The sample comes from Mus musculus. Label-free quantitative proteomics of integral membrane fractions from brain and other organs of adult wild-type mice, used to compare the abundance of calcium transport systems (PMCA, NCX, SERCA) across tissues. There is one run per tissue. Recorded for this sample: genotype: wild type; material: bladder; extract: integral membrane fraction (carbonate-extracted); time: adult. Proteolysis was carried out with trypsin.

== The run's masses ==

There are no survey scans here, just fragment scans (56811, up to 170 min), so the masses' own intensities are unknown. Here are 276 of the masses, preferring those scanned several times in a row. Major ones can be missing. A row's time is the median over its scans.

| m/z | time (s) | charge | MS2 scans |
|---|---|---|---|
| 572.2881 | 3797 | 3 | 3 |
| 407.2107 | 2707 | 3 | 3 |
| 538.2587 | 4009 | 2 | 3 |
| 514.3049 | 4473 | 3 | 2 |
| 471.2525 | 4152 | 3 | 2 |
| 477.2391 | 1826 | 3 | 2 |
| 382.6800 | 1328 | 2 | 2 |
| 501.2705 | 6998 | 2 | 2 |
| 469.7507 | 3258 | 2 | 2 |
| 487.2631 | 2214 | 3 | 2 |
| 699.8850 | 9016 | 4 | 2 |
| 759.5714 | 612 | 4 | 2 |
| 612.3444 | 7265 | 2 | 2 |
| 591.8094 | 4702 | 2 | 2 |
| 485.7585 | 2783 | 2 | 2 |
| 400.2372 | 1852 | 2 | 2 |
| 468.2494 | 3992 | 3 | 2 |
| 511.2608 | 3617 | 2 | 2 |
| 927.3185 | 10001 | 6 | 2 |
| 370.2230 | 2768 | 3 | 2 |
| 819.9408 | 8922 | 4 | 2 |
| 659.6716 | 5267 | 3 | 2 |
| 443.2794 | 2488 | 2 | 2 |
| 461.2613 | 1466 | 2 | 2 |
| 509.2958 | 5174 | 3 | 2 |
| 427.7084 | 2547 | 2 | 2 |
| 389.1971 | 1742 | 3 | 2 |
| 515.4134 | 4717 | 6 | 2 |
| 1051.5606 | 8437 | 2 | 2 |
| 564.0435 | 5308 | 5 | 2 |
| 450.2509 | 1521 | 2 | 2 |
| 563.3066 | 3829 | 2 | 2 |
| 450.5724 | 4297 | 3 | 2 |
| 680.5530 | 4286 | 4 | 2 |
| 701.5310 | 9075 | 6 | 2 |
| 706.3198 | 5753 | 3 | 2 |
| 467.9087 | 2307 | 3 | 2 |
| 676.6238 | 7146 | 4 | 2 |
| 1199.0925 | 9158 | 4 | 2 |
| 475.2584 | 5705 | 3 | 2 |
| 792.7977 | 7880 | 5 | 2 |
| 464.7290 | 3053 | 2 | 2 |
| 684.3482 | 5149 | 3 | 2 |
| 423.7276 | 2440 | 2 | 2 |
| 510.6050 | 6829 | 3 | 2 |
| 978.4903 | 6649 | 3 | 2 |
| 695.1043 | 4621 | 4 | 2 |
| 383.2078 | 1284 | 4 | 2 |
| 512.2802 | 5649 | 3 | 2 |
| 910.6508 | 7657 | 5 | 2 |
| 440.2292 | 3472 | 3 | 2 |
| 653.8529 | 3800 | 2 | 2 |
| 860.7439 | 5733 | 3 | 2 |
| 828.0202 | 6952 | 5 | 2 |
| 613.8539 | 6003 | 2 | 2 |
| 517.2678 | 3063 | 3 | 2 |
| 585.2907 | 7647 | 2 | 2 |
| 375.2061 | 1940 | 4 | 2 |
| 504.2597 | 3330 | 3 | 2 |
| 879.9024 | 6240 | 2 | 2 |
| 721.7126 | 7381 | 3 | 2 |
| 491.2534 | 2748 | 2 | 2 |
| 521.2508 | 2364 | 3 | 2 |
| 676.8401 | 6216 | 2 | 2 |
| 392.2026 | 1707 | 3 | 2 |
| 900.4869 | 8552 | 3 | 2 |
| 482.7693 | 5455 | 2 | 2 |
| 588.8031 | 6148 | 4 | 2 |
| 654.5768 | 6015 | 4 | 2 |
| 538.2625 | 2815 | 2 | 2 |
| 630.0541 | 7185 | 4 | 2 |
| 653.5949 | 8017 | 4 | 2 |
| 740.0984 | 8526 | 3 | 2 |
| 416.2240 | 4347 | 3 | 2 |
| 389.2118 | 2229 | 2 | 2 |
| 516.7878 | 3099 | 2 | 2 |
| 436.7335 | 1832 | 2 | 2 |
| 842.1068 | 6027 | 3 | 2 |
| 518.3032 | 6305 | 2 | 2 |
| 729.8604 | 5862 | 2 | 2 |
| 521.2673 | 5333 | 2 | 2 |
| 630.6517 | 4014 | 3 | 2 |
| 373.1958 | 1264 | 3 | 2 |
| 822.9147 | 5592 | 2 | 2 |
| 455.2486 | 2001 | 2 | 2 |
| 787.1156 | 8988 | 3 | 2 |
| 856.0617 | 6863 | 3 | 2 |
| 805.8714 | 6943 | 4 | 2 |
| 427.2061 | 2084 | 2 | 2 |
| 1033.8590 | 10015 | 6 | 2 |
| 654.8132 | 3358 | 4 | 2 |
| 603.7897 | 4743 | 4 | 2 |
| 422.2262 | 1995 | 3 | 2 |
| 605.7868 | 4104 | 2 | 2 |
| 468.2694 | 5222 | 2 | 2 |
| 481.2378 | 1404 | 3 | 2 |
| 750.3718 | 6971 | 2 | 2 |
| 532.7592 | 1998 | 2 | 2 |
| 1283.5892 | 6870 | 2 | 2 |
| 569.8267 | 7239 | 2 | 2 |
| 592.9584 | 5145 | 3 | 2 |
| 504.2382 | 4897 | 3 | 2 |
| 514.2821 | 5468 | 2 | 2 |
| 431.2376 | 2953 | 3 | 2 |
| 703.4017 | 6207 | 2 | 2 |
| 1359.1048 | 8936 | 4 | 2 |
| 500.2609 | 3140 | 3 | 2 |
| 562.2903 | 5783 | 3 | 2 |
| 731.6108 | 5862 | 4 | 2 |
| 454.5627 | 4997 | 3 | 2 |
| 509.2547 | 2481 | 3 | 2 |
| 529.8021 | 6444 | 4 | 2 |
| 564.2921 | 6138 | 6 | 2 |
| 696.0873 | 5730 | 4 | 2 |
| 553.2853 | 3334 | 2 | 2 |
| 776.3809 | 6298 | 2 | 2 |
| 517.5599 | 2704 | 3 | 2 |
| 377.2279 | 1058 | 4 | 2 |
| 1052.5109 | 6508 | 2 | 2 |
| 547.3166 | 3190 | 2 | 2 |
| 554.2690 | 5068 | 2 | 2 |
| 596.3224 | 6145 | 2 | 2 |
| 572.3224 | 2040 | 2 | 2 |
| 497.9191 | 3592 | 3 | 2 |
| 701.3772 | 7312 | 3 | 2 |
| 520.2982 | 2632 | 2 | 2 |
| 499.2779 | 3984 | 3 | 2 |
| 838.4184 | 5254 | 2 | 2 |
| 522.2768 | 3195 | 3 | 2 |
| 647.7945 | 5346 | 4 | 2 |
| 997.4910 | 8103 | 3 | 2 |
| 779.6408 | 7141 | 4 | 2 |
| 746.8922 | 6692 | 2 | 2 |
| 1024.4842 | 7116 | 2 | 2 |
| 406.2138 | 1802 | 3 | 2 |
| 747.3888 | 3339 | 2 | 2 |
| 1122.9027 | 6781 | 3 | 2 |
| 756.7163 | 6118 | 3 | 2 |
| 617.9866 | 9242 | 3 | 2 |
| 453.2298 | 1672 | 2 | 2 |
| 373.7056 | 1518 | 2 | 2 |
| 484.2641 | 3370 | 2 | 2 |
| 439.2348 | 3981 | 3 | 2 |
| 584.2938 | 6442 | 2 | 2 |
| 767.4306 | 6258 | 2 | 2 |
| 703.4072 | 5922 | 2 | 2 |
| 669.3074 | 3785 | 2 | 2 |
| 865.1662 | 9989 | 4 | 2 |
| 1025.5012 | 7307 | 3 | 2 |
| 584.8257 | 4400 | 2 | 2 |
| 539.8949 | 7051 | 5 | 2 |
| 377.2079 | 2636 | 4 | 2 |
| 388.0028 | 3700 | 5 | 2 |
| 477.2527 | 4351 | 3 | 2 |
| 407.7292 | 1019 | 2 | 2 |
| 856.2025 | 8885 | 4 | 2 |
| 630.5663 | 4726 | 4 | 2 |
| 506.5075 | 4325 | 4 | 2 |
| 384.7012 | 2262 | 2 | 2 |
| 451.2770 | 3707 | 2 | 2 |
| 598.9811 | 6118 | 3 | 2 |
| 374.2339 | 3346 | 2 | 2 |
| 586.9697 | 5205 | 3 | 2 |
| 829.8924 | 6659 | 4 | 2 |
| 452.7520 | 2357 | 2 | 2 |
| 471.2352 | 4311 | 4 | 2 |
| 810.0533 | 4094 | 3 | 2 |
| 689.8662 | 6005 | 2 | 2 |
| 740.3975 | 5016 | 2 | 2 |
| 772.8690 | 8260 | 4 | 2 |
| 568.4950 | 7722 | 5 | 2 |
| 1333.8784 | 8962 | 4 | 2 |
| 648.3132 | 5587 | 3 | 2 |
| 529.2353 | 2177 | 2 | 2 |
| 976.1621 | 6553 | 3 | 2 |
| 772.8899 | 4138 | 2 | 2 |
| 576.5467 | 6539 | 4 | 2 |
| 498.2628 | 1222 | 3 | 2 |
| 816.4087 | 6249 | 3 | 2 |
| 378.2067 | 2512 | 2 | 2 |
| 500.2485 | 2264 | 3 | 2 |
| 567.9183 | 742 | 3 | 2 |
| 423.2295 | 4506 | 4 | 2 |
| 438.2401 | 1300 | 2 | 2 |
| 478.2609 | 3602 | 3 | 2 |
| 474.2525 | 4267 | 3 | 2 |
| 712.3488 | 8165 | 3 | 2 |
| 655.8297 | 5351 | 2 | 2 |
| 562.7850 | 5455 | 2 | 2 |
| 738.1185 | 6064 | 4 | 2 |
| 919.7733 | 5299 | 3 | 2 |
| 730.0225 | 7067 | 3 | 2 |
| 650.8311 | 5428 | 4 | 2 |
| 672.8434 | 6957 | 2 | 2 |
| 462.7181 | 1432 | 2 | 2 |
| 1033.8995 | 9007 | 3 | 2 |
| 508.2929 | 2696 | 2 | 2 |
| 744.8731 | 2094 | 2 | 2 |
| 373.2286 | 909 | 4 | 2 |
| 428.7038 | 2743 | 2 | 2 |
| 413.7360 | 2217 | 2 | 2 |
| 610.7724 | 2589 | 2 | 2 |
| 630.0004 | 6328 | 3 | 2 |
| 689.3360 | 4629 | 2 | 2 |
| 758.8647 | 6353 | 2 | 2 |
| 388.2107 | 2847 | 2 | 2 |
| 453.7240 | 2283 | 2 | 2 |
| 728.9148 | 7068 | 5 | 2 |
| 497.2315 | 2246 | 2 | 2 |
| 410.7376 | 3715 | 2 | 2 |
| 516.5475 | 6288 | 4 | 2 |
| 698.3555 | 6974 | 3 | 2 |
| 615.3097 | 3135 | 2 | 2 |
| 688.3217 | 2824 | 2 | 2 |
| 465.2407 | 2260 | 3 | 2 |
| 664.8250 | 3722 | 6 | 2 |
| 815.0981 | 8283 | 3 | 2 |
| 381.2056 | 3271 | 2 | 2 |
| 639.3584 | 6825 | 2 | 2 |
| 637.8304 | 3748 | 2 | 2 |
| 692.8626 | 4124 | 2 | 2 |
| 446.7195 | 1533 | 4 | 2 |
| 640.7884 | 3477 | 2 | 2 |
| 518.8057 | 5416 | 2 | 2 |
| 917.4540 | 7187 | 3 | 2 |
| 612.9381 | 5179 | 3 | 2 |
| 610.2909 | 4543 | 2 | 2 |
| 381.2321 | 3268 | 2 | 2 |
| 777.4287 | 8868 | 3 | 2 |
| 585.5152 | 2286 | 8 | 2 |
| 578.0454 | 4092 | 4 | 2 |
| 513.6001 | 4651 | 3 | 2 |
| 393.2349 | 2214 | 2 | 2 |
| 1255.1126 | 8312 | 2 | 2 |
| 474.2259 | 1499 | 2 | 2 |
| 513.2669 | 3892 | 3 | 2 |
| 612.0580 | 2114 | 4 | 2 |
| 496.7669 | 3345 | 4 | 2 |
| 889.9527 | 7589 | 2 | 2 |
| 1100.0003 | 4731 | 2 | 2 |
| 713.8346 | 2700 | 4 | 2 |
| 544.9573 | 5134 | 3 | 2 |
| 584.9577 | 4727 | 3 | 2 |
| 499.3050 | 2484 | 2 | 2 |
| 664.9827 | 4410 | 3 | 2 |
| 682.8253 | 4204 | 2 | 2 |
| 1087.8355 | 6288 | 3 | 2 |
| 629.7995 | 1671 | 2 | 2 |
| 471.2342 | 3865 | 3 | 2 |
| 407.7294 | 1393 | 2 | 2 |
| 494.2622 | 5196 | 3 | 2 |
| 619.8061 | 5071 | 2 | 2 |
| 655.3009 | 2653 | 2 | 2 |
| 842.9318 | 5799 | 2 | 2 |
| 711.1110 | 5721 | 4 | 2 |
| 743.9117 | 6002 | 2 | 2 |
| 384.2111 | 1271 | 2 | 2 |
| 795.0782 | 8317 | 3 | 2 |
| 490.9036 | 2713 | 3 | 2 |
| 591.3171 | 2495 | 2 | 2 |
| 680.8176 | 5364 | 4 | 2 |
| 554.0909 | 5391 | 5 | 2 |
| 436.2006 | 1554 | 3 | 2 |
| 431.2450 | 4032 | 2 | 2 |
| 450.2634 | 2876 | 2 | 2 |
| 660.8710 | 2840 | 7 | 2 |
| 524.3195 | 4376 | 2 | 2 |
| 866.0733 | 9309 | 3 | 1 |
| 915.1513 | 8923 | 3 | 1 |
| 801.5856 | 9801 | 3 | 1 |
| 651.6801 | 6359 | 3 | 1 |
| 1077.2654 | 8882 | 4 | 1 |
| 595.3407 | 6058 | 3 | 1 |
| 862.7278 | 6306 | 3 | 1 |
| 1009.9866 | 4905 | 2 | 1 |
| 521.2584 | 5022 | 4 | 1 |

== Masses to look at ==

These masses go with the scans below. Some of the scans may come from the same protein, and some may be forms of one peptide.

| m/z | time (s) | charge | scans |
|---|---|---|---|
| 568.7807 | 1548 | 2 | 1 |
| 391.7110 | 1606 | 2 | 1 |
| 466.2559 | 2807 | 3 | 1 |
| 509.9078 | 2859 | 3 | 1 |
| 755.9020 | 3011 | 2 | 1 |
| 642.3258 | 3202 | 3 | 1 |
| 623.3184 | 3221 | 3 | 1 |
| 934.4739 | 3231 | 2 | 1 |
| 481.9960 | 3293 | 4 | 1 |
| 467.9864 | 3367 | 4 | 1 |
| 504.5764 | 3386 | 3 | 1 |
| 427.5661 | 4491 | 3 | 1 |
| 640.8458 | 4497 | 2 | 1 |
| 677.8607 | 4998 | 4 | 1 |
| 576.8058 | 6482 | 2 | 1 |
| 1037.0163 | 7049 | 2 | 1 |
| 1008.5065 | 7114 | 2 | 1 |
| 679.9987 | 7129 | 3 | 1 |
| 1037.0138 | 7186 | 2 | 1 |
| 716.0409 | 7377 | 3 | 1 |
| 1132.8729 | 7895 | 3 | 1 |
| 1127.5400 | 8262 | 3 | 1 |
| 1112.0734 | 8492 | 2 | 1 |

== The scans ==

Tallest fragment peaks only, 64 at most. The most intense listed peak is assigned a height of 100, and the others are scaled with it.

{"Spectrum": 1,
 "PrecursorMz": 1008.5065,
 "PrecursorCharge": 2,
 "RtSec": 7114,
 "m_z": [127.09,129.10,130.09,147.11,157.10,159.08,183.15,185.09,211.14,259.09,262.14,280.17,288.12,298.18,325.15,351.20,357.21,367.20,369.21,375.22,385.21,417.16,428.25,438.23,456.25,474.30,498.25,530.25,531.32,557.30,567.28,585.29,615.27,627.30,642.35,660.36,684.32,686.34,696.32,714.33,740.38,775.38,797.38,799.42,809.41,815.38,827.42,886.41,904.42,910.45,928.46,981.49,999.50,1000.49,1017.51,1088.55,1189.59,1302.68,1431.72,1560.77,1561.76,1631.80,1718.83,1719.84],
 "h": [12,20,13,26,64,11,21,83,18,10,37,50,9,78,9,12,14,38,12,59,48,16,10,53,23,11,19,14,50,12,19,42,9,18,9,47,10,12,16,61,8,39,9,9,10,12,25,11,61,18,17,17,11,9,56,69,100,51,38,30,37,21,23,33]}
Peptide call: SPLSAEELTAIEDEGVLDK (very strong)
Source protein: Smoothelin (Smtn, Q921U8)
Peak identities: y1-H2O 129.10, y1-NH3 130.09, y1 147.11, a2 157.10, int SA 159.08, int PL-CO 183.15, b2 185.09, int PL 211.14, int EE 259.09, y2 262.14, b3-H2O 280.17, int SAE 288.12, b3 298.18, y3-H2O 357.21, b4-H2O 367.20, int PLSA 369.21, y3 375.22, b4 385.21, int SAEE 417.16, a5 428.25, b5-H2O 438.23, b5 456.25, y4 474.30, int PLSAE 498.25, y5 531.32, a6 557.30, b6-H2O 567.28, b6 585.29, int PLSAEE 627.30, y6-H2O 642.35, y6 660.36, a7 686.34, b7-H2O 696.32, b7 714.33, y7 775.38, a8 799.42, b8-H2O 809.41, b8 827.42, y8-H2O 886.41, y8 904.42, b9-H2O 910.45, b9 928.46, b10-H2O 981.49, b10 999.50, y9-NH3 1000.49, y9 1017.51, y10 1088.55, y11 1189.59, y12 1302.68, y13 1431.72, y14 1560.77, y14+i 1561.76, y15 1631.80, y16 1718.83, y16+i 1719.84

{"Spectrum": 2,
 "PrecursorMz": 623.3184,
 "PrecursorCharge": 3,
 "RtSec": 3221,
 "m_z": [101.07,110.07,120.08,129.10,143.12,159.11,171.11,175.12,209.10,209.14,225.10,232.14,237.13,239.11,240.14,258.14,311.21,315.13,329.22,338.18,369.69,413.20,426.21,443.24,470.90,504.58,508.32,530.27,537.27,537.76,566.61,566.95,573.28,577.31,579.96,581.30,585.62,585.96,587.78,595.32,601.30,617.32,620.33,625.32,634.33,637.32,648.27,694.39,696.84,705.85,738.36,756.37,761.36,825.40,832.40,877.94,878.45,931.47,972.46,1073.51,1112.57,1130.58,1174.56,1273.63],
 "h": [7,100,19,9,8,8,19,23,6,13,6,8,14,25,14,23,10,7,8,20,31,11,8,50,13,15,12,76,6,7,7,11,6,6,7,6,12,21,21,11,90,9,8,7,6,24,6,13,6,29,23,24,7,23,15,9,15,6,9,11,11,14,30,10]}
Peptide call: LGSVTHVTTFSHASPGNR (very strong)
Source protein: Smoothelin (Smtn, Q921U8)
Peak identities: immonium H 110.07, immonium F 120.08, a2 143.12, b2 171.11, y1 175.12, int HA 209.10, int HV-CO 209.14, int SH 225.10, int HV 237.13, int TH 239.11, b3-H2O 240.14, b3 258.14, int VTH 338.18, y7²⁺ 369.69, y8²⁺ 413.20, y4-NH3 426.21, y4 443.24, y5 530.27, y10²⁺ 537.27, y16³⁺ 566.61, y16³⁺+i 566.95, b6-H2O 577.31, y17³⁺ 585.62, y17³⁺+i 585.96, y11²⁺ 587.78, b6 595.32, y6 601.30, parent-H2O³⁺ 617.32, b12-H2O²⁺ 625.32, b12²⁺ 634.33, y12²⁺ 637.32, b7 694.39, y13-H2O²⁺ 696.84, y13²⁺ 705.85, y7 738.36, y14²⁺ 756.37, y8 825.40, y17²⁺ 877.94, y17²⁺+i 878.45, y9 972.46, y10 1073.51, b11-H2O 1112.57, b11 1130.58, y11 1174.56, y12 1273.63
Probably mixed in: GEQVALDC(cam)TPR, charge 2, m/z 623.30; its peaks: b3 315.13, y5 648.27, y6 761.36, y7 832.40, y8 931.47

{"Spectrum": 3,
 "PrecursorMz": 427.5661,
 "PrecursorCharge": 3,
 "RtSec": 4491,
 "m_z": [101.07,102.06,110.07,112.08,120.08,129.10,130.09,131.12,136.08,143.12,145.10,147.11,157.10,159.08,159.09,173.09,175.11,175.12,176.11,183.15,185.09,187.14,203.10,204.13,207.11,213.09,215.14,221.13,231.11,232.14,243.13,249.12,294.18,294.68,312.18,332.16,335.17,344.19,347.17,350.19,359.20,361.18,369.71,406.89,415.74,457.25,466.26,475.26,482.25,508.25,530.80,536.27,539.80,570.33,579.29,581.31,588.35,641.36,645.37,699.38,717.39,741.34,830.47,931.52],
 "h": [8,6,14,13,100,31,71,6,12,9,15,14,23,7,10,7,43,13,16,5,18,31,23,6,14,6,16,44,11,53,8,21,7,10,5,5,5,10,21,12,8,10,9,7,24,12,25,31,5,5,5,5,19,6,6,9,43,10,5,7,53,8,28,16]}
Peptide call: TTFTIEIKDGR (very strong)
Source protein: Smoothelin (Smtn, Q921U8)
Peak identities: immonium E 102.06, immonium F 120.08, a2 175.11, y1 175.12, b2-H2O 185.09, int TI-CO 187.14, b2 203.10, int TI 215.14, int TF-CO 221.13, int TF-H2O 231.11, y2 232.14, int IE 243.13, int TF 249.12, y5²⁺ 294.68, b3-H2O 332.16, y3 347.17, y6-H2O²⁺ 350.19, y6²⁺ 359.20, y7²⁺ 415.74, y4-H2O 457.25, y8²⁺ 466.26, y4 475.26, y9²⁺ 539.80, y10-H2O²⁺ 581.31, y5 588.35, y6-H2O 699.38, y6 717.39, y7 830.47, y8 931.52

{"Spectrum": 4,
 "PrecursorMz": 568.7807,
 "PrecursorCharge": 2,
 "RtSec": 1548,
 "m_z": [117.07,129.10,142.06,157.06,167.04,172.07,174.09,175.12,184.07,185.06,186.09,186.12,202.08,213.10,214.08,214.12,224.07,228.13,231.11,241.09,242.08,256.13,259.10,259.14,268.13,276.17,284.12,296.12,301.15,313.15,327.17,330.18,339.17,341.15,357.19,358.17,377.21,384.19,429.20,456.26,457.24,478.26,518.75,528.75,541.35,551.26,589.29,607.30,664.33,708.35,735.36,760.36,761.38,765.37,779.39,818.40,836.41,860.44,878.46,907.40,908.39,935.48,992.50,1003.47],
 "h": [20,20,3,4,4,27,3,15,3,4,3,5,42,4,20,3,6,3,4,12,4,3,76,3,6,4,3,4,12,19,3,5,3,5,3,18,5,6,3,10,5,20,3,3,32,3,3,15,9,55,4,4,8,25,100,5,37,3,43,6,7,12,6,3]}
Peptide call: (cam)-SNVATETTTR (moderate)
Source protein: Smoothelin (Smtn, Q921U8), if the peptide is right
Peak identities: a1 117.07, y1 175.12, int NV-CO 186.12, int NV 214.12, a2 231.11, b2-H2O 241.09, b2-NH3 242.08, b2 259.10, y2 276.17, a3 330.18, b3-NH3 341.15, b3 358.17, y3 377.21, b4 429.20, y4 478.26, y5-H2O 589.29, y5 607.30, y6 708.35, y7-H2O 761.38, y7 779.39, y8-H2O 860.44, y8 878.46, y9 992.50

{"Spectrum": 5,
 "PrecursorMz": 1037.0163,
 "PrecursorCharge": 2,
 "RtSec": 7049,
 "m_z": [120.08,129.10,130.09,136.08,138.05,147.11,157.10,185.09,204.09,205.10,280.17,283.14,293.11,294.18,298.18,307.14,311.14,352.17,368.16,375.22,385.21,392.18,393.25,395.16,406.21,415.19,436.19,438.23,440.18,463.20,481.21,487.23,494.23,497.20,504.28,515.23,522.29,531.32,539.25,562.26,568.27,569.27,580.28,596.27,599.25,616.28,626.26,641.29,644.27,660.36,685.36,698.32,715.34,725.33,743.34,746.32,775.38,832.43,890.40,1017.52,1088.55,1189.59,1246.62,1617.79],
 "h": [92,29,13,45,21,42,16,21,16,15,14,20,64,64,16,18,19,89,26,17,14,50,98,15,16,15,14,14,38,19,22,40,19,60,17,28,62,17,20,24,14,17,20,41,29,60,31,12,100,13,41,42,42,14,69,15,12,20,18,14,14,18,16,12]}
Peptide call: SPLSAE(cam)ELTAIEDEGVLDK (very weak); alternatively SPLSAEE(cam)LTAIEDEGVLDK (very weak)
Positional isomers that this scan does not fully resolve.
Source protein: Smoothelin (Smtn, Q921U8), if the peptide is right
Peak identities (top candidate): y1-H2O 129.10, y1-NH3 130.09, y1 147.11, a2 157.10, b2 185.09, b3-H2O 280.17, b3 298.18, y3 375.22, b4 385.21, b5-H2O 438.23, y5 531.32, y6 660.36, y7 775.38, y9 1017.52, y10 1088.55, y11 1189.59, y14 1617.79

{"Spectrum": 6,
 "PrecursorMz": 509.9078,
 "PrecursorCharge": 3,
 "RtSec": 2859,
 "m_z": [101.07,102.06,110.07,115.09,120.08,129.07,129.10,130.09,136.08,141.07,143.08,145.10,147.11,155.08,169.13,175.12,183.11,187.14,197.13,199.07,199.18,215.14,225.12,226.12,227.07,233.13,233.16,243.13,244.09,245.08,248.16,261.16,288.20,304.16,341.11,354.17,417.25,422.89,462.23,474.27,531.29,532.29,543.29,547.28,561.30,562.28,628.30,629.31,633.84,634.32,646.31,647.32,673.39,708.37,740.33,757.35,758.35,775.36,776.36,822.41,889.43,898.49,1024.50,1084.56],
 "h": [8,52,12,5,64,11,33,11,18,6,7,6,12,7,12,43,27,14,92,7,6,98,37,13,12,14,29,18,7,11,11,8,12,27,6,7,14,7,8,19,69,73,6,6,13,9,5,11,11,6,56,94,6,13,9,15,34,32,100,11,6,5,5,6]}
Peptide call: M(ox)LDQTTNFEERK (strong)
Source protein: Smoothelin (Smtn, Q921U8)
Peak identities: immonium Q 101.07, immonium E 102.06, immonium F 120.08, y1-H2O 129.10, y1-NH3 130.09, y1 147.11, b2-CH4SO 197.13, a2 233.13, y7²⁺ 462.23, y4-H2O 543.29, y4 561.30, y5 708.37, y6 822.41, y8 1024.50
Probably mixed in: ELEDGGLER, charge 2, m/z 509.25; its peaks: y1 175.12, b2 243.13, y2 304.16, y3 417.25, y4 474.27, y5 531.29, y6 646.31, y7 775.36

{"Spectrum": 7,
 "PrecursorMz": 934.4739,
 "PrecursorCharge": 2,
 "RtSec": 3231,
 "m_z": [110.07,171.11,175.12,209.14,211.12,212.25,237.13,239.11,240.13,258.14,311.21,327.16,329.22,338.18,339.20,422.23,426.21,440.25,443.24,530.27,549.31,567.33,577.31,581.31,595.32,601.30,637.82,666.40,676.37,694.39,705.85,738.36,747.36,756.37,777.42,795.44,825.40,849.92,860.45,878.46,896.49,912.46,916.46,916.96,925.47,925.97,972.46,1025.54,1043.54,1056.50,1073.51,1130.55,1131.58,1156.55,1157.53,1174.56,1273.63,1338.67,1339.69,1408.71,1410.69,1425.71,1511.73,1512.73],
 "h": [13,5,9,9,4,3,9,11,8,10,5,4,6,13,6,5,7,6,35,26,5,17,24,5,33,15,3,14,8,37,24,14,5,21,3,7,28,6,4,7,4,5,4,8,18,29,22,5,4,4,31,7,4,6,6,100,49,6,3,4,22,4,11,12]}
The same neutral mass as scan 2, in a different charge state and at about the same time. Recurring here: scan 2's y7, y8, y9, y10, y11, y12, y13²⁺ and y14²⁺.
Peptide call: LGSVTHVTTFSHASPGNR (very strong)
Source protein: Smoothelin (Smtn, Q921U8)
Peak identities: immonium H 110.07, b2 171.11, y1 175.12, int HV-CO 209.14, int TH-CO 211.12, int HV 237.13, int TH 239.11, b3-H2O 240.13, b3 258.14, int VTH 338.18, b4-H2O 339.20, y4-NH3 426.21, b5-H2O 440.25, y4 443.24, y5 530.27, a6 567.33, b6-H2O 577.31, b6 595.32, y6 601.30, a7 666.40, b7-H2O 676.37, b7 694.39, y13²⁺ 705.85, y7 738.36, y14-H2O²⁺ 747.36, y14²⁺ 756.37, b8-H2O 777.42, b8 795.44, y8 825.40, b9 896.49, parent-H2O²⁺ 925.47, parent-NH3²⁺ 925.97, y9 972.46, b10-H2O 1025.54, b10 1043.54, y10-NH3 1056.50, y10 1073.51, y11-H2O 1156.55, y11-NH3 1157.53, y11 1174.56, y12 1273.63, b13 1338.67, y13 1410.69, b14 1425.71, y14 1511.73, y14+i 1512.73

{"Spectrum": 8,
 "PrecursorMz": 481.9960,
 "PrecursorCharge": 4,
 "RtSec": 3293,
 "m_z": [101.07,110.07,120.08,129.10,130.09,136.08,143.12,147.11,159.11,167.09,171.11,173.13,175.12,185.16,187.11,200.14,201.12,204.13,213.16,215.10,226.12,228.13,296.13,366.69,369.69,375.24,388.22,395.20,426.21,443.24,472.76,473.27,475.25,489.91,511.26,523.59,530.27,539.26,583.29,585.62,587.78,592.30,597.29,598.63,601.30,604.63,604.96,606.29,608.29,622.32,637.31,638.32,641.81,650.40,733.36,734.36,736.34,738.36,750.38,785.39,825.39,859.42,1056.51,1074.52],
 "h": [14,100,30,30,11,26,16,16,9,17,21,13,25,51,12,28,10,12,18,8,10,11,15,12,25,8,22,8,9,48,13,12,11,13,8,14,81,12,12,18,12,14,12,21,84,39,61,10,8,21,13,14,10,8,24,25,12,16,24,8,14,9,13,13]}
Compared with scan 2, this peptide measures about 57.02 Da heavier. Recurring here: scan 2's y4, y5, y6, y7, y7²⁺, y8, y11²⁺ and y12²⁺. Moved by the same mass, divided by the ion's charge: that scan's y13²⁺ to 734.36, y16³⁺ to 585.62, y17³⁺ to 604.63.
Peptide call: LGSVTH(cam)VTTFSHASPGNR (moderate); alternatively (cam)-LGSVTHVTTFSHASPGNR (very weak)
Positional isomers that this scan does not fully resolve.
Source protein: Smoothelin (Smtn, Q921U8)
Peak identities (top candidate): immonium H 110.07, immonium F 120.08, a2 143.12, int SV-CO 159.11, b2 171.11, int VT-CO 173.13, y1 175.12, int SV 187.11, int VT 201.12, int TH(cam) 296.13, y7²⁺ 369.69, int VTH(cam) 395.20, y4-NH3 426.21, y4 443.24, y13³⁺ 489.91, y14³⁺ 523.59, y5 530.27, y6-H2O 583.29, y16³⁺ 585.62, y11²⁺ 587.78, y6 601.30, y17³⁺ 604.63, y17³⁺+i 604.96, y12²⁺ 637.31, y13²⁺ 734.36, y7 738.36, y8 825.39

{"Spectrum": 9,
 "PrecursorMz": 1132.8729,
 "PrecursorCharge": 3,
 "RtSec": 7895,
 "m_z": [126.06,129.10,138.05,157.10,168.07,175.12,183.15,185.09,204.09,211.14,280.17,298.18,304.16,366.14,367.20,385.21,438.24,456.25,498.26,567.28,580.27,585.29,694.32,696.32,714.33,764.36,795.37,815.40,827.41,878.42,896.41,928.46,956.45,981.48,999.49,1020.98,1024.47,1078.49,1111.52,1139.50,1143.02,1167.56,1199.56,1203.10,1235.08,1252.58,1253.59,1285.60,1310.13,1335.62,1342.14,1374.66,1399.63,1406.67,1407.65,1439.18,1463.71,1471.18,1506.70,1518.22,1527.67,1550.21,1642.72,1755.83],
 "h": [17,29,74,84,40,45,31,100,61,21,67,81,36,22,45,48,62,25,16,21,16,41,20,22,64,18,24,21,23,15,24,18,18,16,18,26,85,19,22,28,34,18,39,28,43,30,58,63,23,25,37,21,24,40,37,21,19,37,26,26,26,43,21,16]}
Against scan 1, this peptide measures about 1380.60 Da heavier. Recurring here: that scan's b3, b4, b5, b6, b7, b8, b9 and b10. Moved by the same mass: scan 1's y2 to 1642.72 (y13 here), y3 to 1755.83 (y14 here).
Peptide call: SPLSAEELTAIEDEGVLDKM(ox)LDQTTNFEER (very strong)
Source protein: Smoothelin (Smtn, Q921U8)
Peak identities: a2 157.10, y1 175.12, int PL-CO 183.15, b2 185.09, int PL 211.14, b3-H2O 280.17, b3 298.18, y2 304.16, b4-H2O 367.20, b4 385.21, b5-H2O 438.24, b5 456.25, int PLSAE 498.26, b6-H2O 567.28, y4 580.27, b6 585.29, y5 694.32, b7-H2O 696.32, b7 714.33, y12²⁺ 764.36, y6 795.37, b8 827.41, y14²⁺ 878.42, y7 896.41, b9 928.46, y16²⁺ 956.45, b10-H2O 981.48, b10 999.49, y17²⁺ 1020.98, y8 1024.47, y18²⁺ 1078.49, y9 1139.50, y19²⁺ 1143.02, y20-CH4SO²⁺ 1167.56, y20²⁺ 1199.56, y21²⁺ 1235.08, y10 1252.58, y22-CH4SO²⁺ 1253.59, y22²⁺ 1285.60, y11-CH4SO 1335.62, y23²⁺ 1342.14, y24-CH4SO²⁺ 1374.66, y11 1399.63, y24²⁺ 1406.67, y25-CH4SO²⁺ 1439.18, y12-CH4SO 1463.71, y25²⁺ 1471.18, y26²⁺ 1506.70, y27-CH4SO²⁺ 1518.22, y27²⁺ 1550.21, y13 1642.72, y14 1755.83

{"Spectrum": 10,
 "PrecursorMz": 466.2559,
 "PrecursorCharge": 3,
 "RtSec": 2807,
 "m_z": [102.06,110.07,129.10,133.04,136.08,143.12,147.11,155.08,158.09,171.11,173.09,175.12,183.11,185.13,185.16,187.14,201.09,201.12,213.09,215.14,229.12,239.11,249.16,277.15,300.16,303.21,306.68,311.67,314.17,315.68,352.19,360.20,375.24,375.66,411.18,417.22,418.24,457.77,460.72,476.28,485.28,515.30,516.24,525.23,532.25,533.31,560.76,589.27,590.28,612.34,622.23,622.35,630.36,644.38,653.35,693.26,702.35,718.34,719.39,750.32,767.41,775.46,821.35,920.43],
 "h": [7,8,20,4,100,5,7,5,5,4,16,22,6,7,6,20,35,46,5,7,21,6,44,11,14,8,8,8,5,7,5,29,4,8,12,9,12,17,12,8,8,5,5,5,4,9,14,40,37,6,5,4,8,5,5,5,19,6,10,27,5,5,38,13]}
Peptide call: TITHISNPGTVTR (strong)
Source protein: Smoothelin (Smtn, Q921U8)
Peak identities: immonium H 110.07, y1-NH3 158.09, y1 175.12, a2 187.14, b2 215.14, y6-H2O²⁺ 306.68, y6²⁺ 315.68, y3 375.24, y4 476.28, y5-H2O 515.30, y5 533.31, y6-H2O 612.34, y6 630.36, b7 767.41

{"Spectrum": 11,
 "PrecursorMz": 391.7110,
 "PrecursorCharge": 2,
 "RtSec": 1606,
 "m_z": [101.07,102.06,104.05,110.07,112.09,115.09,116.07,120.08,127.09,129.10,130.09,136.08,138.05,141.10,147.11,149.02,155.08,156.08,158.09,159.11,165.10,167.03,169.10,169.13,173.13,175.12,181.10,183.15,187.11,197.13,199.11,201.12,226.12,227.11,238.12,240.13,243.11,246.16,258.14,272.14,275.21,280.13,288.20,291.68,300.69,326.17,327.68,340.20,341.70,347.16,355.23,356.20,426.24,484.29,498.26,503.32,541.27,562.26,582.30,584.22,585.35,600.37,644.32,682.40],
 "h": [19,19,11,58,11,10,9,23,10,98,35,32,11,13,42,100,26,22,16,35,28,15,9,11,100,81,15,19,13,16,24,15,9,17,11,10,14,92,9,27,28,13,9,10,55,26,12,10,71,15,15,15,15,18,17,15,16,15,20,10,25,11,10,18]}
Peptide call: LQDGPPR (weak)
Source protein: Smoothelin (Smtn, Q921U8), if the peptide is right
Peak identities: immonium Q 101.07, immonium R-NH3 112.09, y1-NH3 158.09, y1 175.12, y6-H2O²⁺ 326.17, y4 426.24, y5 541.27

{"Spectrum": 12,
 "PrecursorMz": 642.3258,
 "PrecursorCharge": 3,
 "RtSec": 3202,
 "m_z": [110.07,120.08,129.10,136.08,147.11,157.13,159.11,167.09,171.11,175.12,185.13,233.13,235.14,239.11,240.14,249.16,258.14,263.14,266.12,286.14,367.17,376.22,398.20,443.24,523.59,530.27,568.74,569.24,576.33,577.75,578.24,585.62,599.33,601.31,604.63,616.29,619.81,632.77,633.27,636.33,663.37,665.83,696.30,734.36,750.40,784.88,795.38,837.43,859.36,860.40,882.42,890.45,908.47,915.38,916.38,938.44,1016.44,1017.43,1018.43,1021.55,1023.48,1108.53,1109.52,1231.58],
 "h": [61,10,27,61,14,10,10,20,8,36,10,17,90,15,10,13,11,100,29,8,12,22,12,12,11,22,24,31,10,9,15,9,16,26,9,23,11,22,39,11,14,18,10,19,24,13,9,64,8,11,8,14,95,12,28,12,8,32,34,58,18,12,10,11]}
Relative to scan 2, the neutral mass is about 57.02 Da heavier. Shared peaks include that scan's b2, b3, y1, y4, y5 and y6. Shifted by that mass, divided by the ion's charge: scan 2's y7 to 795.38, y7²⁺ to 398.20, y8 to 882.42, y11 to 1231.58, y11²⁺ to 616.29.
Peptide call: LGSVTHVTTFSH(cam)ASPGNR (strong)
Source protein: Smoothelin (Smtn, Q921U8)
Peak identities: immonium H 110.07, immonium F 120.08, b2 171.11, y1 175.12, b3-H2O 240.14, b3 258.14, y7²⁺ 398.20, y4 443.24, y5 530.27, y16³⁺ 585.62, y6 601.31, y17³⁺ 604.63, y11²⁺ 616.29, parent-H2O³⁺ 636.33, y12²⁺ 665.83, y13²⁺ 734.36, y14²⁺ 784.88, y7 795.38, y8 882.42, y11 1231.58

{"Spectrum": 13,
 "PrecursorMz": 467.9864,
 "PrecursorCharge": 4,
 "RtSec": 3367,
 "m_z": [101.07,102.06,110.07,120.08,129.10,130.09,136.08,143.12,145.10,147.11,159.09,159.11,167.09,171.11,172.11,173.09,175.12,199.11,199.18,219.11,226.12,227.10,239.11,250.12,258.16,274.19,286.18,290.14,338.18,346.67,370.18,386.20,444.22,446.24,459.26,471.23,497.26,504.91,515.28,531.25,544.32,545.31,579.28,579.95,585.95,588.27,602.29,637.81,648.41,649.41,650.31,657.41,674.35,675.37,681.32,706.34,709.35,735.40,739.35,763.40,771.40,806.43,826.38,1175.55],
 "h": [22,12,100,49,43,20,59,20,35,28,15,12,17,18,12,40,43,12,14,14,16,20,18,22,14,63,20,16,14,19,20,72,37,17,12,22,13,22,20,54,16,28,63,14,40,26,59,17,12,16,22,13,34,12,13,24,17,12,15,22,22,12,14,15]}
Against scan 2, the neutral mass is about 0.98 Da heavier. The peaks in common include scan 2's b2 and y1. Moved by the same mass, divided by the ion's charge: scan 2's y4 to 444.22, y5 to 531.25, y6 to 602.29, y7 to 739.35, y7²⁺ to 370.18.
Peptide call: LGSVTHVTTFSHASPGN(deam)R (very strong)
Source protein: Smoothelin (Smtn, Q921U8)
Peak identities: immonium H 110.07, immonium F 120.08, a2 143.12, b2 171.11, y1 175.12, int TH 239.11, y2 290.14, int VTH 338.18, y7²⁺ 370.18, y4 444.22, y13³⁺ 471.23, y14³⁺ 504.91, y5 531.25, y17³⁺ 585.95, y11²⁺ 588.27, y6 602.29, y12²⁺ 637.81, y13²⁺ 706.34, y7 739.35, y8 826.38, y11 1175.55

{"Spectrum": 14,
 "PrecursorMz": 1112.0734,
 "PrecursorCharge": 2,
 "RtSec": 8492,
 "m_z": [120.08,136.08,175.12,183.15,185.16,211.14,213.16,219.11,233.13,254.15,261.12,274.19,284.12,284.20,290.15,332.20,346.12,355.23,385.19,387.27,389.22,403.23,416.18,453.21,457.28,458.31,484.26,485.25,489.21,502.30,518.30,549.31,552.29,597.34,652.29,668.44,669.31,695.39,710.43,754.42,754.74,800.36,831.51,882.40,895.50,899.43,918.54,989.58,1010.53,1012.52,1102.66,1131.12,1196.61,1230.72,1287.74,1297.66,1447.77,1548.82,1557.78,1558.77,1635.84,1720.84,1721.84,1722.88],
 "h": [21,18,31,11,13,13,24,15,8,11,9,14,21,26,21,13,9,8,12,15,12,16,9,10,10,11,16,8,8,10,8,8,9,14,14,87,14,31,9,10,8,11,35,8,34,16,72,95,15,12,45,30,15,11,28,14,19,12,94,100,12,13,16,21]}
Peptide call: VLAFAYPYTWDSLPIFYR with an M+1 precursor (very strong)
Source protein: Membrane progestin receptor gamma (Paqr5, Q9DCU0)
Peak identities: immonium F 120.08, immonium Y 136.08, y1 175.12, a2 185.16, b2 213.16, b3 284.20, int AFA 290.15, int LAF 332.20, y3 485.25, b5 502.30, y5 695.39, y7 895.50, y8 1010.53, y9 1196.61, y10 1297.66, y12 1557.78, y12+i 1558.77, y13 1720.84, y13+i 1721.84

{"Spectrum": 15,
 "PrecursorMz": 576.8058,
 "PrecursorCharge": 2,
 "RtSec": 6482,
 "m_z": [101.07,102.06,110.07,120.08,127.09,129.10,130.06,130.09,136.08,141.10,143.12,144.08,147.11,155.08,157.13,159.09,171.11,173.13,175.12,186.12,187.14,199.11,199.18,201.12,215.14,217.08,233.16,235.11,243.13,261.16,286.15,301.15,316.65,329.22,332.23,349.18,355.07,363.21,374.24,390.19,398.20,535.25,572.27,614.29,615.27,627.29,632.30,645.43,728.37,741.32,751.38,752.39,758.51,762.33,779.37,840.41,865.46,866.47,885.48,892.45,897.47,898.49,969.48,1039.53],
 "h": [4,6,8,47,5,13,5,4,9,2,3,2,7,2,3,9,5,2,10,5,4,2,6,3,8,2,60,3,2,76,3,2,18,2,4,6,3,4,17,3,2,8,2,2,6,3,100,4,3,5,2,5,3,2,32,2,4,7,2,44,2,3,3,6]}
Peptide call: LFLFPGESSR (very strong)
Source protein: Membrane progestin receptor gamma (Paqr5, Q9DCU0)
Peak identities: immonium E 102.06, immonium F 120.08, int PG-CO 127.09, int PG 155.08, y1 175.12, int ES 217.08, a2 233.16, b2 261.16, y6²⁺ 316.65, y3 349.18, b3 374.24, y7²⁺ 390.19, y5 535.25, y6-H2O 614.29, y6-NH3 615.27, y6 632.30, y7 779.37, y8 892.45, y9 1039.53

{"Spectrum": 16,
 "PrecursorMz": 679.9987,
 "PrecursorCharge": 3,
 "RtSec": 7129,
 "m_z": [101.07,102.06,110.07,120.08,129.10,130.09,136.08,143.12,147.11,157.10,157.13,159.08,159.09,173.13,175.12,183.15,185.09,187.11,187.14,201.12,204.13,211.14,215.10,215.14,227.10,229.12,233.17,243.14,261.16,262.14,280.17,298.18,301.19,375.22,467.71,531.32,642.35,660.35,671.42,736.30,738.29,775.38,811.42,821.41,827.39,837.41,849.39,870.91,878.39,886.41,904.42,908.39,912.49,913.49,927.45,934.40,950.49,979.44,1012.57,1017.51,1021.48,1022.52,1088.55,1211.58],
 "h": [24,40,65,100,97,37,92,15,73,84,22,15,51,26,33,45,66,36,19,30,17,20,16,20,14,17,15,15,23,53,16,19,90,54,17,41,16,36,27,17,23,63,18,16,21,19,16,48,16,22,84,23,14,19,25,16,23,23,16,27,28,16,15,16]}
Against scan 1, the neutral mass is about 21.98 Da heavier. Shared peaks include that scan's y2, y3, y5, y6, y7, y8, y9 and y10. Shifted by that mass: scan 1's b7 to 736.30, b8 to 849.39, b10 to 1021.48.
Peptide call: SPLSAEELTAIEDEGVLDK and a sodium ion in place of a proton (+21.982 Da), position not fixed by the fragments (strong)
Source protein: Smoothelin (Smtn, Q921U8)
Peak identities: immonium E 102.06, y1-H2O 129.10, y1-NH3 130.09, y1 147.11, a2 157.10, int SA 159.08, int LS-CO 173.13, int PL-CO 183.15, b2 185.09, int LT-CO 187.14, int LS 201.12, int PL 211.14, int LT 215.14, int LD 229.12, int IE 243.14, y2 262.14, b3-H2O 280.17, b3 298.18, y3 375.22, y5 531.32, y6-H2O 642.35, y6 660.35, b7 736.30, y7 775.38, y15²⁺ 827.39, b8 849.39, y16²⁺ 870.91, y8-H2O 886.41, y8 904.42, y17²⁺ 927.45, y9 1017.51, b10 1021.48, y10 1088.55

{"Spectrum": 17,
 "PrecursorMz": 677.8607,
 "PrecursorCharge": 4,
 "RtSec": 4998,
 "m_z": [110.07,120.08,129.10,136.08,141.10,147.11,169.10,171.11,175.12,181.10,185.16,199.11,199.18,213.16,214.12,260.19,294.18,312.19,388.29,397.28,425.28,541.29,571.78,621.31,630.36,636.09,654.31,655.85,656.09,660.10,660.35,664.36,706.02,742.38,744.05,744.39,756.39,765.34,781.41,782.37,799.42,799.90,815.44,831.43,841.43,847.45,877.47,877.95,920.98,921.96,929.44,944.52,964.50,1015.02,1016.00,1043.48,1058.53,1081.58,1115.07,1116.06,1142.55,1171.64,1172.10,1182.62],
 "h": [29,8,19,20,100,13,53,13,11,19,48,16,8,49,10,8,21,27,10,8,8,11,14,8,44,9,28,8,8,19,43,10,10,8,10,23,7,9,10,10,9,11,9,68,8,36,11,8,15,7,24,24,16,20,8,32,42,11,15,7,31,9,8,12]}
Peptide call: APPTLLSTSSGGKN(deam)TITHISNPGTVTR (strong)
Source protein: Smoothelin (Smtn, Q921U8)
Peak identities: immonium H 110.07, a2 141.10, b2 169.10, int PT-CO 171.11, y1 175.12, int PT-H2O 181.10, int PT 199.11, int PTL-H2O 294.18, int PTL 312.19, int PTLL 425.28, y10²⁺ 541.29, y6 630.36, y26⁴⁺ 660.10, y26⁴⁺+i 660.35, y21³⁺ 706.02, y7 744.39, y14²⁺ 756.39, y23³⁺ 781.41, y8 831.43, y25³⁺ 847.45, y17²⁺ 877.47, y18²⁺ 920.98, y9 944.52, y19²⁺ 964.50, y20²⁺ 1015.02, y21²⁺ 1058.53, y10 1081.58, y22²⁺ 1115.07, y11 1182.62

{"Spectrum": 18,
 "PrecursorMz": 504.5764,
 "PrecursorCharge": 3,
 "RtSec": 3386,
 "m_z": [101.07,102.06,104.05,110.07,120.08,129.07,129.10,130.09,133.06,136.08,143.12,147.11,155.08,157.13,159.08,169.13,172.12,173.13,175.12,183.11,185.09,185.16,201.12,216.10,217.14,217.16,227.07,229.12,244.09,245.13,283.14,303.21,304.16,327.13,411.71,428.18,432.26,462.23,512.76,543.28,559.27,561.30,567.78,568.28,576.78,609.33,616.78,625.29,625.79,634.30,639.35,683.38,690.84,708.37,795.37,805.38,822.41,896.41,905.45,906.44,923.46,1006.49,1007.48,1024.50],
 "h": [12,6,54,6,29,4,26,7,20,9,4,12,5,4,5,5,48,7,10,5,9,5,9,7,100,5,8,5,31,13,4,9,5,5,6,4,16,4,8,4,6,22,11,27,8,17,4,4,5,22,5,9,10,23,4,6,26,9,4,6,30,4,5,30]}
Against scan 6, the neutral mass is about 15.99 Da lighter. The peaks in common include scan 6's y1, y4, y5, y6, y7²⁺ and y8.
Peptide call: MLDQTTNFEERK (very strong)
Source protein: Smoothelin (Smtn, Q921U8)
Peak identities: immonium Q 101.07, immonium E 102.06, immonium M 104.05, immonium F 120.08, y1-H2O 129.10, y1-NH3 130.09, y1 147.11, int LD-CO 201.12, int TN 216.10, a2 217.14, int LD 229.12, int DQ 244.09, b2 245.13, y2 303.21, y6²⁺ 411.71, y3 432.26, y7²⁺ 462.23, y8²⁺ 512.76, y4-H2O 543.28, y4 561.30, y9-H2O²⁺ 567.78, y9-NH3²⁺ 568.28, y9²⁺ 576.78, y10-H2O²⁺ 625.29, y10-NH3²⁺ 625.79, y10²⁺ 634.30, y11²⁺ 690.84, y5 708.37, y6-NH3 805.38, y6 822.41, y7-H2O 905.45, y7-NH3 906.44, y7 923.46, y8-H2O 1006.49, y8-NH3 1007.48, y8 1024.50

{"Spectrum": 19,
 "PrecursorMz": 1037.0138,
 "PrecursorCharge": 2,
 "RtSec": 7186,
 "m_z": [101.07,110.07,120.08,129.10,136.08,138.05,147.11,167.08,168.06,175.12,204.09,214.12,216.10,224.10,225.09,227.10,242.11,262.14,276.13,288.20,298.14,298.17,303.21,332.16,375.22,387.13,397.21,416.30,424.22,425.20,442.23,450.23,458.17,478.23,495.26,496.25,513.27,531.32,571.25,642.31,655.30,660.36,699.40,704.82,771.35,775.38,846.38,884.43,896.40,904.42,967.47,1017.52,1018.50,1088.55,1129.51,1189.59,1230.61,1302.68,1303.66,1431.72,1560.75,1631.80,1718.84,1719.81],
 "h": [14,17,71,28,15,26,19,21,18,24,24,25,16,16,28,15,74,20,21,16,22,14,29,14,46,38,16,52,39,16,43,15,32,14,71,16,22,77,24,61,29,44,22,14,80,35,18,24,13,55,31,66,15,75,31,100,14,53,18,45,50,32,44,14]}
Against scan 1, this peptide measures about 57.01 Da heavier. Shared peaks include that scan's y9, y10, y11, y12, y13, y14, y15 and y16. Moved by the same mass: scan 1's b2 to 242.11, b4 to 442.23, b5 to 513.27, b6 to 642.31, b7 to 771.35.
Peptide call: (cam)-SPLSAEELTAIEDEGVLDK (weak)
Source protein: Smoothelin (Smtn, Q921U8), if the peptide is right
Peak identities: y1-H2O 129.10, y1 147.11, a2 214.12, b2-H2O 224.10, b2 242.11, y2 262.14, int PLS 298.17, y3 375.22, b4-H2O 424.22, b4 442.23, b5-H2O 495.26, b5 513.27, y5 531.32, b6 642.31, y6 660.36, b7 771.35, y7 775.38, b8 884.43, y8 904.42, b9-H2O 967.47, y9 1017.52, y10 1088.55, y11 1189.59, y12 1302.68, y13 1431.72, y14 1560.75, y15 1631.80, y16 1718.84

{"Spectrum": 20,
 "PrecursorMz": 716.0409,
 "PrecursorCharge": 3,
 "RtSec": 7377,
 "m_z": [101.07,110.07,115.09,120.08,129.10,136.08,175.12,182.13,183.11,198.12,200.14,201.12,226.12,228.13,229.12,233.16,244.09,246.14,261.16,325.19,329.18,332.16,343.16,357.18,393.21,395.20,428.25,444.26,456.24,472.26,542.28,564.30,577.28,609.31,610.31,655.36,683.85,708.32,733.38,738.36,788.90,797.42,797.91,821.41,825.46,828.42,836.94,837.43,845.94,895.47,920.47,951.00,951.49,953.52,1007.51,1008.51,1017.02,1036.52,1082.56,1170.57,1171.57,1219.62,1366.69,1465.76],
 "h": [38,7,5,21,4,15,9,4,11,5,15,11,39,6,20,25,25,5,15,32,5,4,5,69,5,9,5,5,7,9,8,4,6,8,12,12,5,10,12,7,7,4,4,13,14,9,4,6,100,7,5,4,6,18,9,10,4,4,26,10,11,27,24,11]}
Peptide call: IDQVPQVFHEQGILFGYR (very strong)
Source protein: Membrane progestin receptor gamma (Paqr5, Q9DCU0)
Peak identities: immonium Q 101.07, immonium H 110.07, immonium F 120.08, immonium Y 136.08, y1 175.12, int PQ-CO 198.12, int QV-CO 200.14, a2 201.12, int PQ 226.12, int QV 228.13, b2 229.12, int DQ 244.09, int QVP 325.19, a3 329.18, int DQV 343.16, b3 357.18, y3 395.20, a4 428.25, b4 456.24, int PQVF 472.26, y4 542.28, int PQVFH 609.31, y10²⁺ 610.31, y5 655.36, y11²⁺ 683.85, y12²⁺ 733.38, int PQVFHE 738.36, y13-NH3²⁺ 788.90, y13²⁺ 797.42, y7 825.46, y14-H2O²⁺ 836.94, y14-NH3²⁺ 837.43, y14²⁺ 845.94, y15²⁺ 895.47, y16-NH3²⁺ 951.00, y8 953.52, y17-NH3²⁺ 1008.51, y17²⁺ 1017.02, y9 1082.56, y10 1219.62, y11 1366.69, y12 1465.76
Probably mixed in: LFYSVLMSDVEK, charge 2, m/z 715.87; its peaks: b2 261.16, y5 577.28, y6 708.32, y7 821.41, y8 920.47, y9 1007.51, y10 1170.57

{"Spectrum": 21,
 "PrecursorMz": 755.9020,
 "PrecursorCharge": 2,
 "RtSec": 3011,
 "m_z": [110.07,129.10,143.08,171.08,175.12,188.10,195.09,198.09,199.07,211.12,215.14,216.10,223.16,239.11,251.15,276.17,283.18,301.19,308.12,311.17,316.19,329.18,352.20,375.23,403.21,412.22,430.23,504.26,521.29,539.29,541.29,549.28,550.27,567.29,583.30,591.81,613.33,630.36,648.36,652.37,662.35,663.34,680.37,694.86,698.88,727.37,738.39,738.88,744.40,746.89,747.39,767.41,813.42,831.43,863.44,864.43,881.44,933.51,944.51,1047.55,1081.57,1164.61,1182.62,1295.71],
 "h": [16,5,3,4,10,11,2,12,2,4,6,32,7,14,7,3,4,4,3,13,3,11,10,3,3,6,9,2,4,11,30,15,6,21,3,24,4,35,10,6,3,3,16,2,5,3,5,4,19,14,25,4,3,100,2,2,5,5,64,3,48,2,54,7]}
Relative to scan 10, this peptide measures about 114.04 Da heavier. The peaks in common include that scan's y1, y3 and y6. Shifted by that mass: scan 10's b2 to 329.18 (b3 here), b7 to 881.44 (b8 here).
Peptide call: NTITHISNPGTVTR (very strong)
Source protein: Smoothelin (Smtn, Q921U8)
Peak identities: immonium H 110.07, y1 175.12, a2 188.10, b2-H2O 198.09, b2-NH3 199.07, int TH-CO 211.12, int TI 215.14, b2 216.10, int HI-CO 223.16, int TH 239.11, int HI 251.15, y2 276.17, a3 301.19, b3-H2O 311.17, int TIT 316.19, b3 329.18, int ITH 352.20, y3 375.23, b4-H2O 412.22, b4 430.23, a5 539.29, y10²⁺ 541.29, b5-H2O 549.28, b5 567.29, y11-NH3²⁺ 583.30, y11²⁺ 591.81, y6-NH3 613.33, y6 630.36, y12²⁺ 648.36, a6 652.37, b6-NH3 663.34, b6 680.37, y13²⁺ 698.88, y7-NH3 727.37, y7 744.40, parent-H2O²⁺ 746.89, parent-NH3²⁺ 747.39, b7 767.41, y8-H2O 813.42, y8 831.43, b8 881.44, y9 944.51, y10 1081.57, y11-H2O 1164.61, y11 1182.62, y12 1295.71

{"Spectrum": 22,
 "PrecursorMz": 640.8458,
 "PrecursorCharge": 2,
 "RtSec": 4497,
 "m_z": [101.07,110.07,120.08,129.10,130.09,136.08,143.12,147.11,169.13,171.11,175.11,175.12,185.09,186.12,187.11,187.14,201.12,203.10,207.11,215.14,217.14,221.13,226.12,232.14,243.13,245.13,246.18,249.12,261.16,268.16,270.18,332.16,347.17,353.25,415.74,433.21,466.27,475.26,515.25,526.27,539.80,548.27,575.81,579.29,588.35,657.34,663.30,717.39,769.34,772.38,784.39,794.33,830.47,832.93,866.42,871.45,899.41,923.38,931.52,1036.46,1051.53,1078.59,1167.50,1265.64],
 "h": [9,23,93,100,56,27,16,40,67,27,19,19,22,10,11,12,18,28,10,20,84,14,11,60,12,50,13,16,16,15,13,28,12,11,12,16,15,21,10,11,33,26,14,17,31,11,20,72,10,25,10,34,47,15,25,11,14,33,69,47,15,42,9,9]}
The same neutral mass as scan 3, in a different charge state and at about the same time. Recurring here: that scan's y4, y5, y6, y7, y7²⁺, y8, y8²⁺ and y9²⁺.
Peptide call: TTFTIEIKDGR (very strong)
Source protein: Smoothelin (Smtn, Q921U8)
Peak identities: immonium F 120.08, a2 175.11, y1 175.12, b2-H2O 185.09, b2 203.10, y2 232.14, b3-H2O 332.16, y3 347.17, y7²⁺ 415.74, b4-H2O 433.21, y8²⁺ 466.27, y4 475.26, y9²⁺ 539.80, y5 588.35, y6 717.39, y7 830.47, y8 931.52, y9 1078.59

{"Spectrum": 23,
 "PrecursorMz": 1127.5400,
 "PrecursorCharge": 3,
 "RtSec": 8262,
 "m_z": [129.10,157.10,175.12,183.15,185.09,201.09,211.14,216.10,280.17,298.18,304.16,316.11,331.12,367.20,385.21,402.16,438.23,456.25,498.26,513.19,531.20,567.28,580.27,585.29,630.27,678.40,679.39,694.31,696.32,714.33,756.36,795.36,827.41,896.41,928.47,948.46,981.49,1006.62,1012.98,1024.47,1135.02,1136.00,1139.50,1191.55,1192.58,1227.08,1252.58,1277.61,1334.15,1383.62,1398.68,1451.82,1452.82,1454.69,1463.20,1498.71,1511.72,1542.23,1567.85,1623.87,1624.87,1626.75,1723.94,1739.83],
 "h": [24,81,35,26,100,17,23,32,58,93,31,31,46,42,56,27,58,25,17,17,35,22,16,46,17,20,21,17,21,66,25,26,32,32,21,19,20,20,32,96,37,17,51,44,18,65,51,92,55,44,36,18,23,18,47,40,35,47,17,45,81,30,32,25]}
Compared with scan 9, this peptide measures about 16.00 Da lighter. Recurring here: that scan's y2, y4, y5, y6, y7, y8, y9 and y10. Moved by the same mass, divided by the ion's charge: that scan's y11 to 1383.62, y12²⁺ to 756.36, y13 to 1626.75, y14 to 1739.83, y16²⁺ to 948.46.
Peptide call: SPLSAEELTAIEDEGVLDKMLDQTTNFEER (very strong)
Source protein: Smoothelin (Smtn, Q921U8)
Peak identities: a2 157.10, y1 175.12, int PL-CO 183.15, b2 185.09, int AE 201.09, int PL 211.14, int TN 216.10, b3-H2O 280.17, b3 298.18, y2 304.16, b4-H2O 367.20, b4 385.21, b5-H2O 438.23, b5 456.25, int PLSAE 498.26, b6-H2O 567.28, y4 580.27, b6 585.29, y5 694.31, b7-H2O 696.32, b7 714.33, y12²⁺ 756.36, y6 795.36, b8 827.41, y7 896.41, b9 928.47, y16²⁺ 948.46, b10-H2O 981.49, y17²⁺ 1012.98, y8 1024.47, y19²⁺ 1135.02, y9 1139.50, y20²⁺ 1191.55, y21²⁺ 1227.08, y10 1252.58, y22²⁺ 1277.61, y23²⁺ 1334.15, y11 1383.62, y24²⁺ 1398.68, y25-NH3²⁺ 1454.69, y25²⁺ 1463.20, y26²⁺ 1498.71, y12 1511.72, y27²⁺ 1542.23, y13 1626.75, y14 1739.83

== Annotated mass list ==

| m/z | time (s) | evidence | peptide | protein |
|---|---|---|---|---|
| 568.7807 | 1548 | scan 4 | (cam)-SNVATETTTR (uncertain) | Smtn, if the peptide is right |
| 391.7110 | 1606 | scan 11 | LQDGPPR (only a guess) | Smtn, if the peptide is right |
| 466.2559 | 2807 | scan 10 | TITHISNPGTVTR | Smtn |
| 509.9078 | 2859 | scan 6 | M(ox)LDQTTNFEERK | Smtn |
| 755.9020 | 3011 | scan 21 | NTITHISNPGTVTR | Smtn |
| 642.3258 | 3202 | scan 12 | LGSVTHVTTFSH(cam)ASPGNR | Smtn |
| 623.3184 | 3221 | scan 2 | LGSVTHVTTFSHASPGNR | Smtn |
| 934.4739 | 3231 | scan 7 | LGSVTHVTTFSHASPGNR | Smtn |
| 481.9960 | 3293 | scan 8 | LGSVTH(cam)VTTFSHASPGNR (site uncertain) | Smtn |
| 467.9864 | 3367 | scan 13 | LGSVTHVTTFSHASPGN(deam)R | Smtn |
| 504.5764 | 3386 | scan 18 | MLDQTTNFEERK | Smtn |
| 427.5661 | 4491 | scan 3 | TTFTIEIKDGR | Smtn |
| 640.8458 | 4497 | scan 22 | TTFTIEIKDGR | Smtn |
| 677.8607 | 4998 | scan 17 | APPTLLSTSSGGKN(deam)TITHISNPGTVTR | Smtn |
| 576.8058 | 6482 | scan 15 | LFLFPGESSR | Paqr5 |
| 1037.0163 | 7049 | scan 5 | SPLSAE(cam)ELTAIEDEGVLDK (only a guess) | Smtn, if the peptide is right |
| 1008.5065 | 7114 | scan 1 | SPLSAEELTAIEDEGVLDK | Smtn |
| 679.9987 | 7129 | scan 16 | SPLSAEELTAIEDEGVLDK, carrying a sodium ion in place of a proton (+21.982 Da) at an undetermined site | Smtn |
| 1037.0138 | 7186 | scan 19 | (cam)-SPLSAEELTAIEDEGVLDK (uncertain) | Smtn, if the peptide is right |
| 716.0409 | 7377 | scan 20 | IDQVPQVFHEQGILFGYR | Paqr5 |
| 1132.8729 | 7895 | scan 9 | SPLSAEELTAIEDEGVLDKM(ox)LDQTTNFEER | Smtn |
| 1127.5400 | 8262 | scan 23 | SPLSAEELTAIEDEGVLDKMLDQTTNFEER | Smtn |
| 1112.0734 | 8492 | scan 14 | VLAFAYPYTWDSLPIFYR with an M+1 precursor | Paqr5 |

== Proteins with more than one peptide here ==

- Scans 1, 2, 3, 6, 7, 8, 9, 10, 12, 13, 16, 17, 18, 21, 22 and 23: 8 peptides of Smoothelin (Smtn, Q921U8). These scans cover residues 457-467, 492-536 and 574-604 of its 923 residues. Scans 4, 5, 11 and 19 may belong here too.
- Scans 14, 15 and 20: 3 peptides of Membrane progestin receptor gamma (Paqr5, Q9DCU0). These scans cover residues 12-29 and 186-213 of its 330 residues.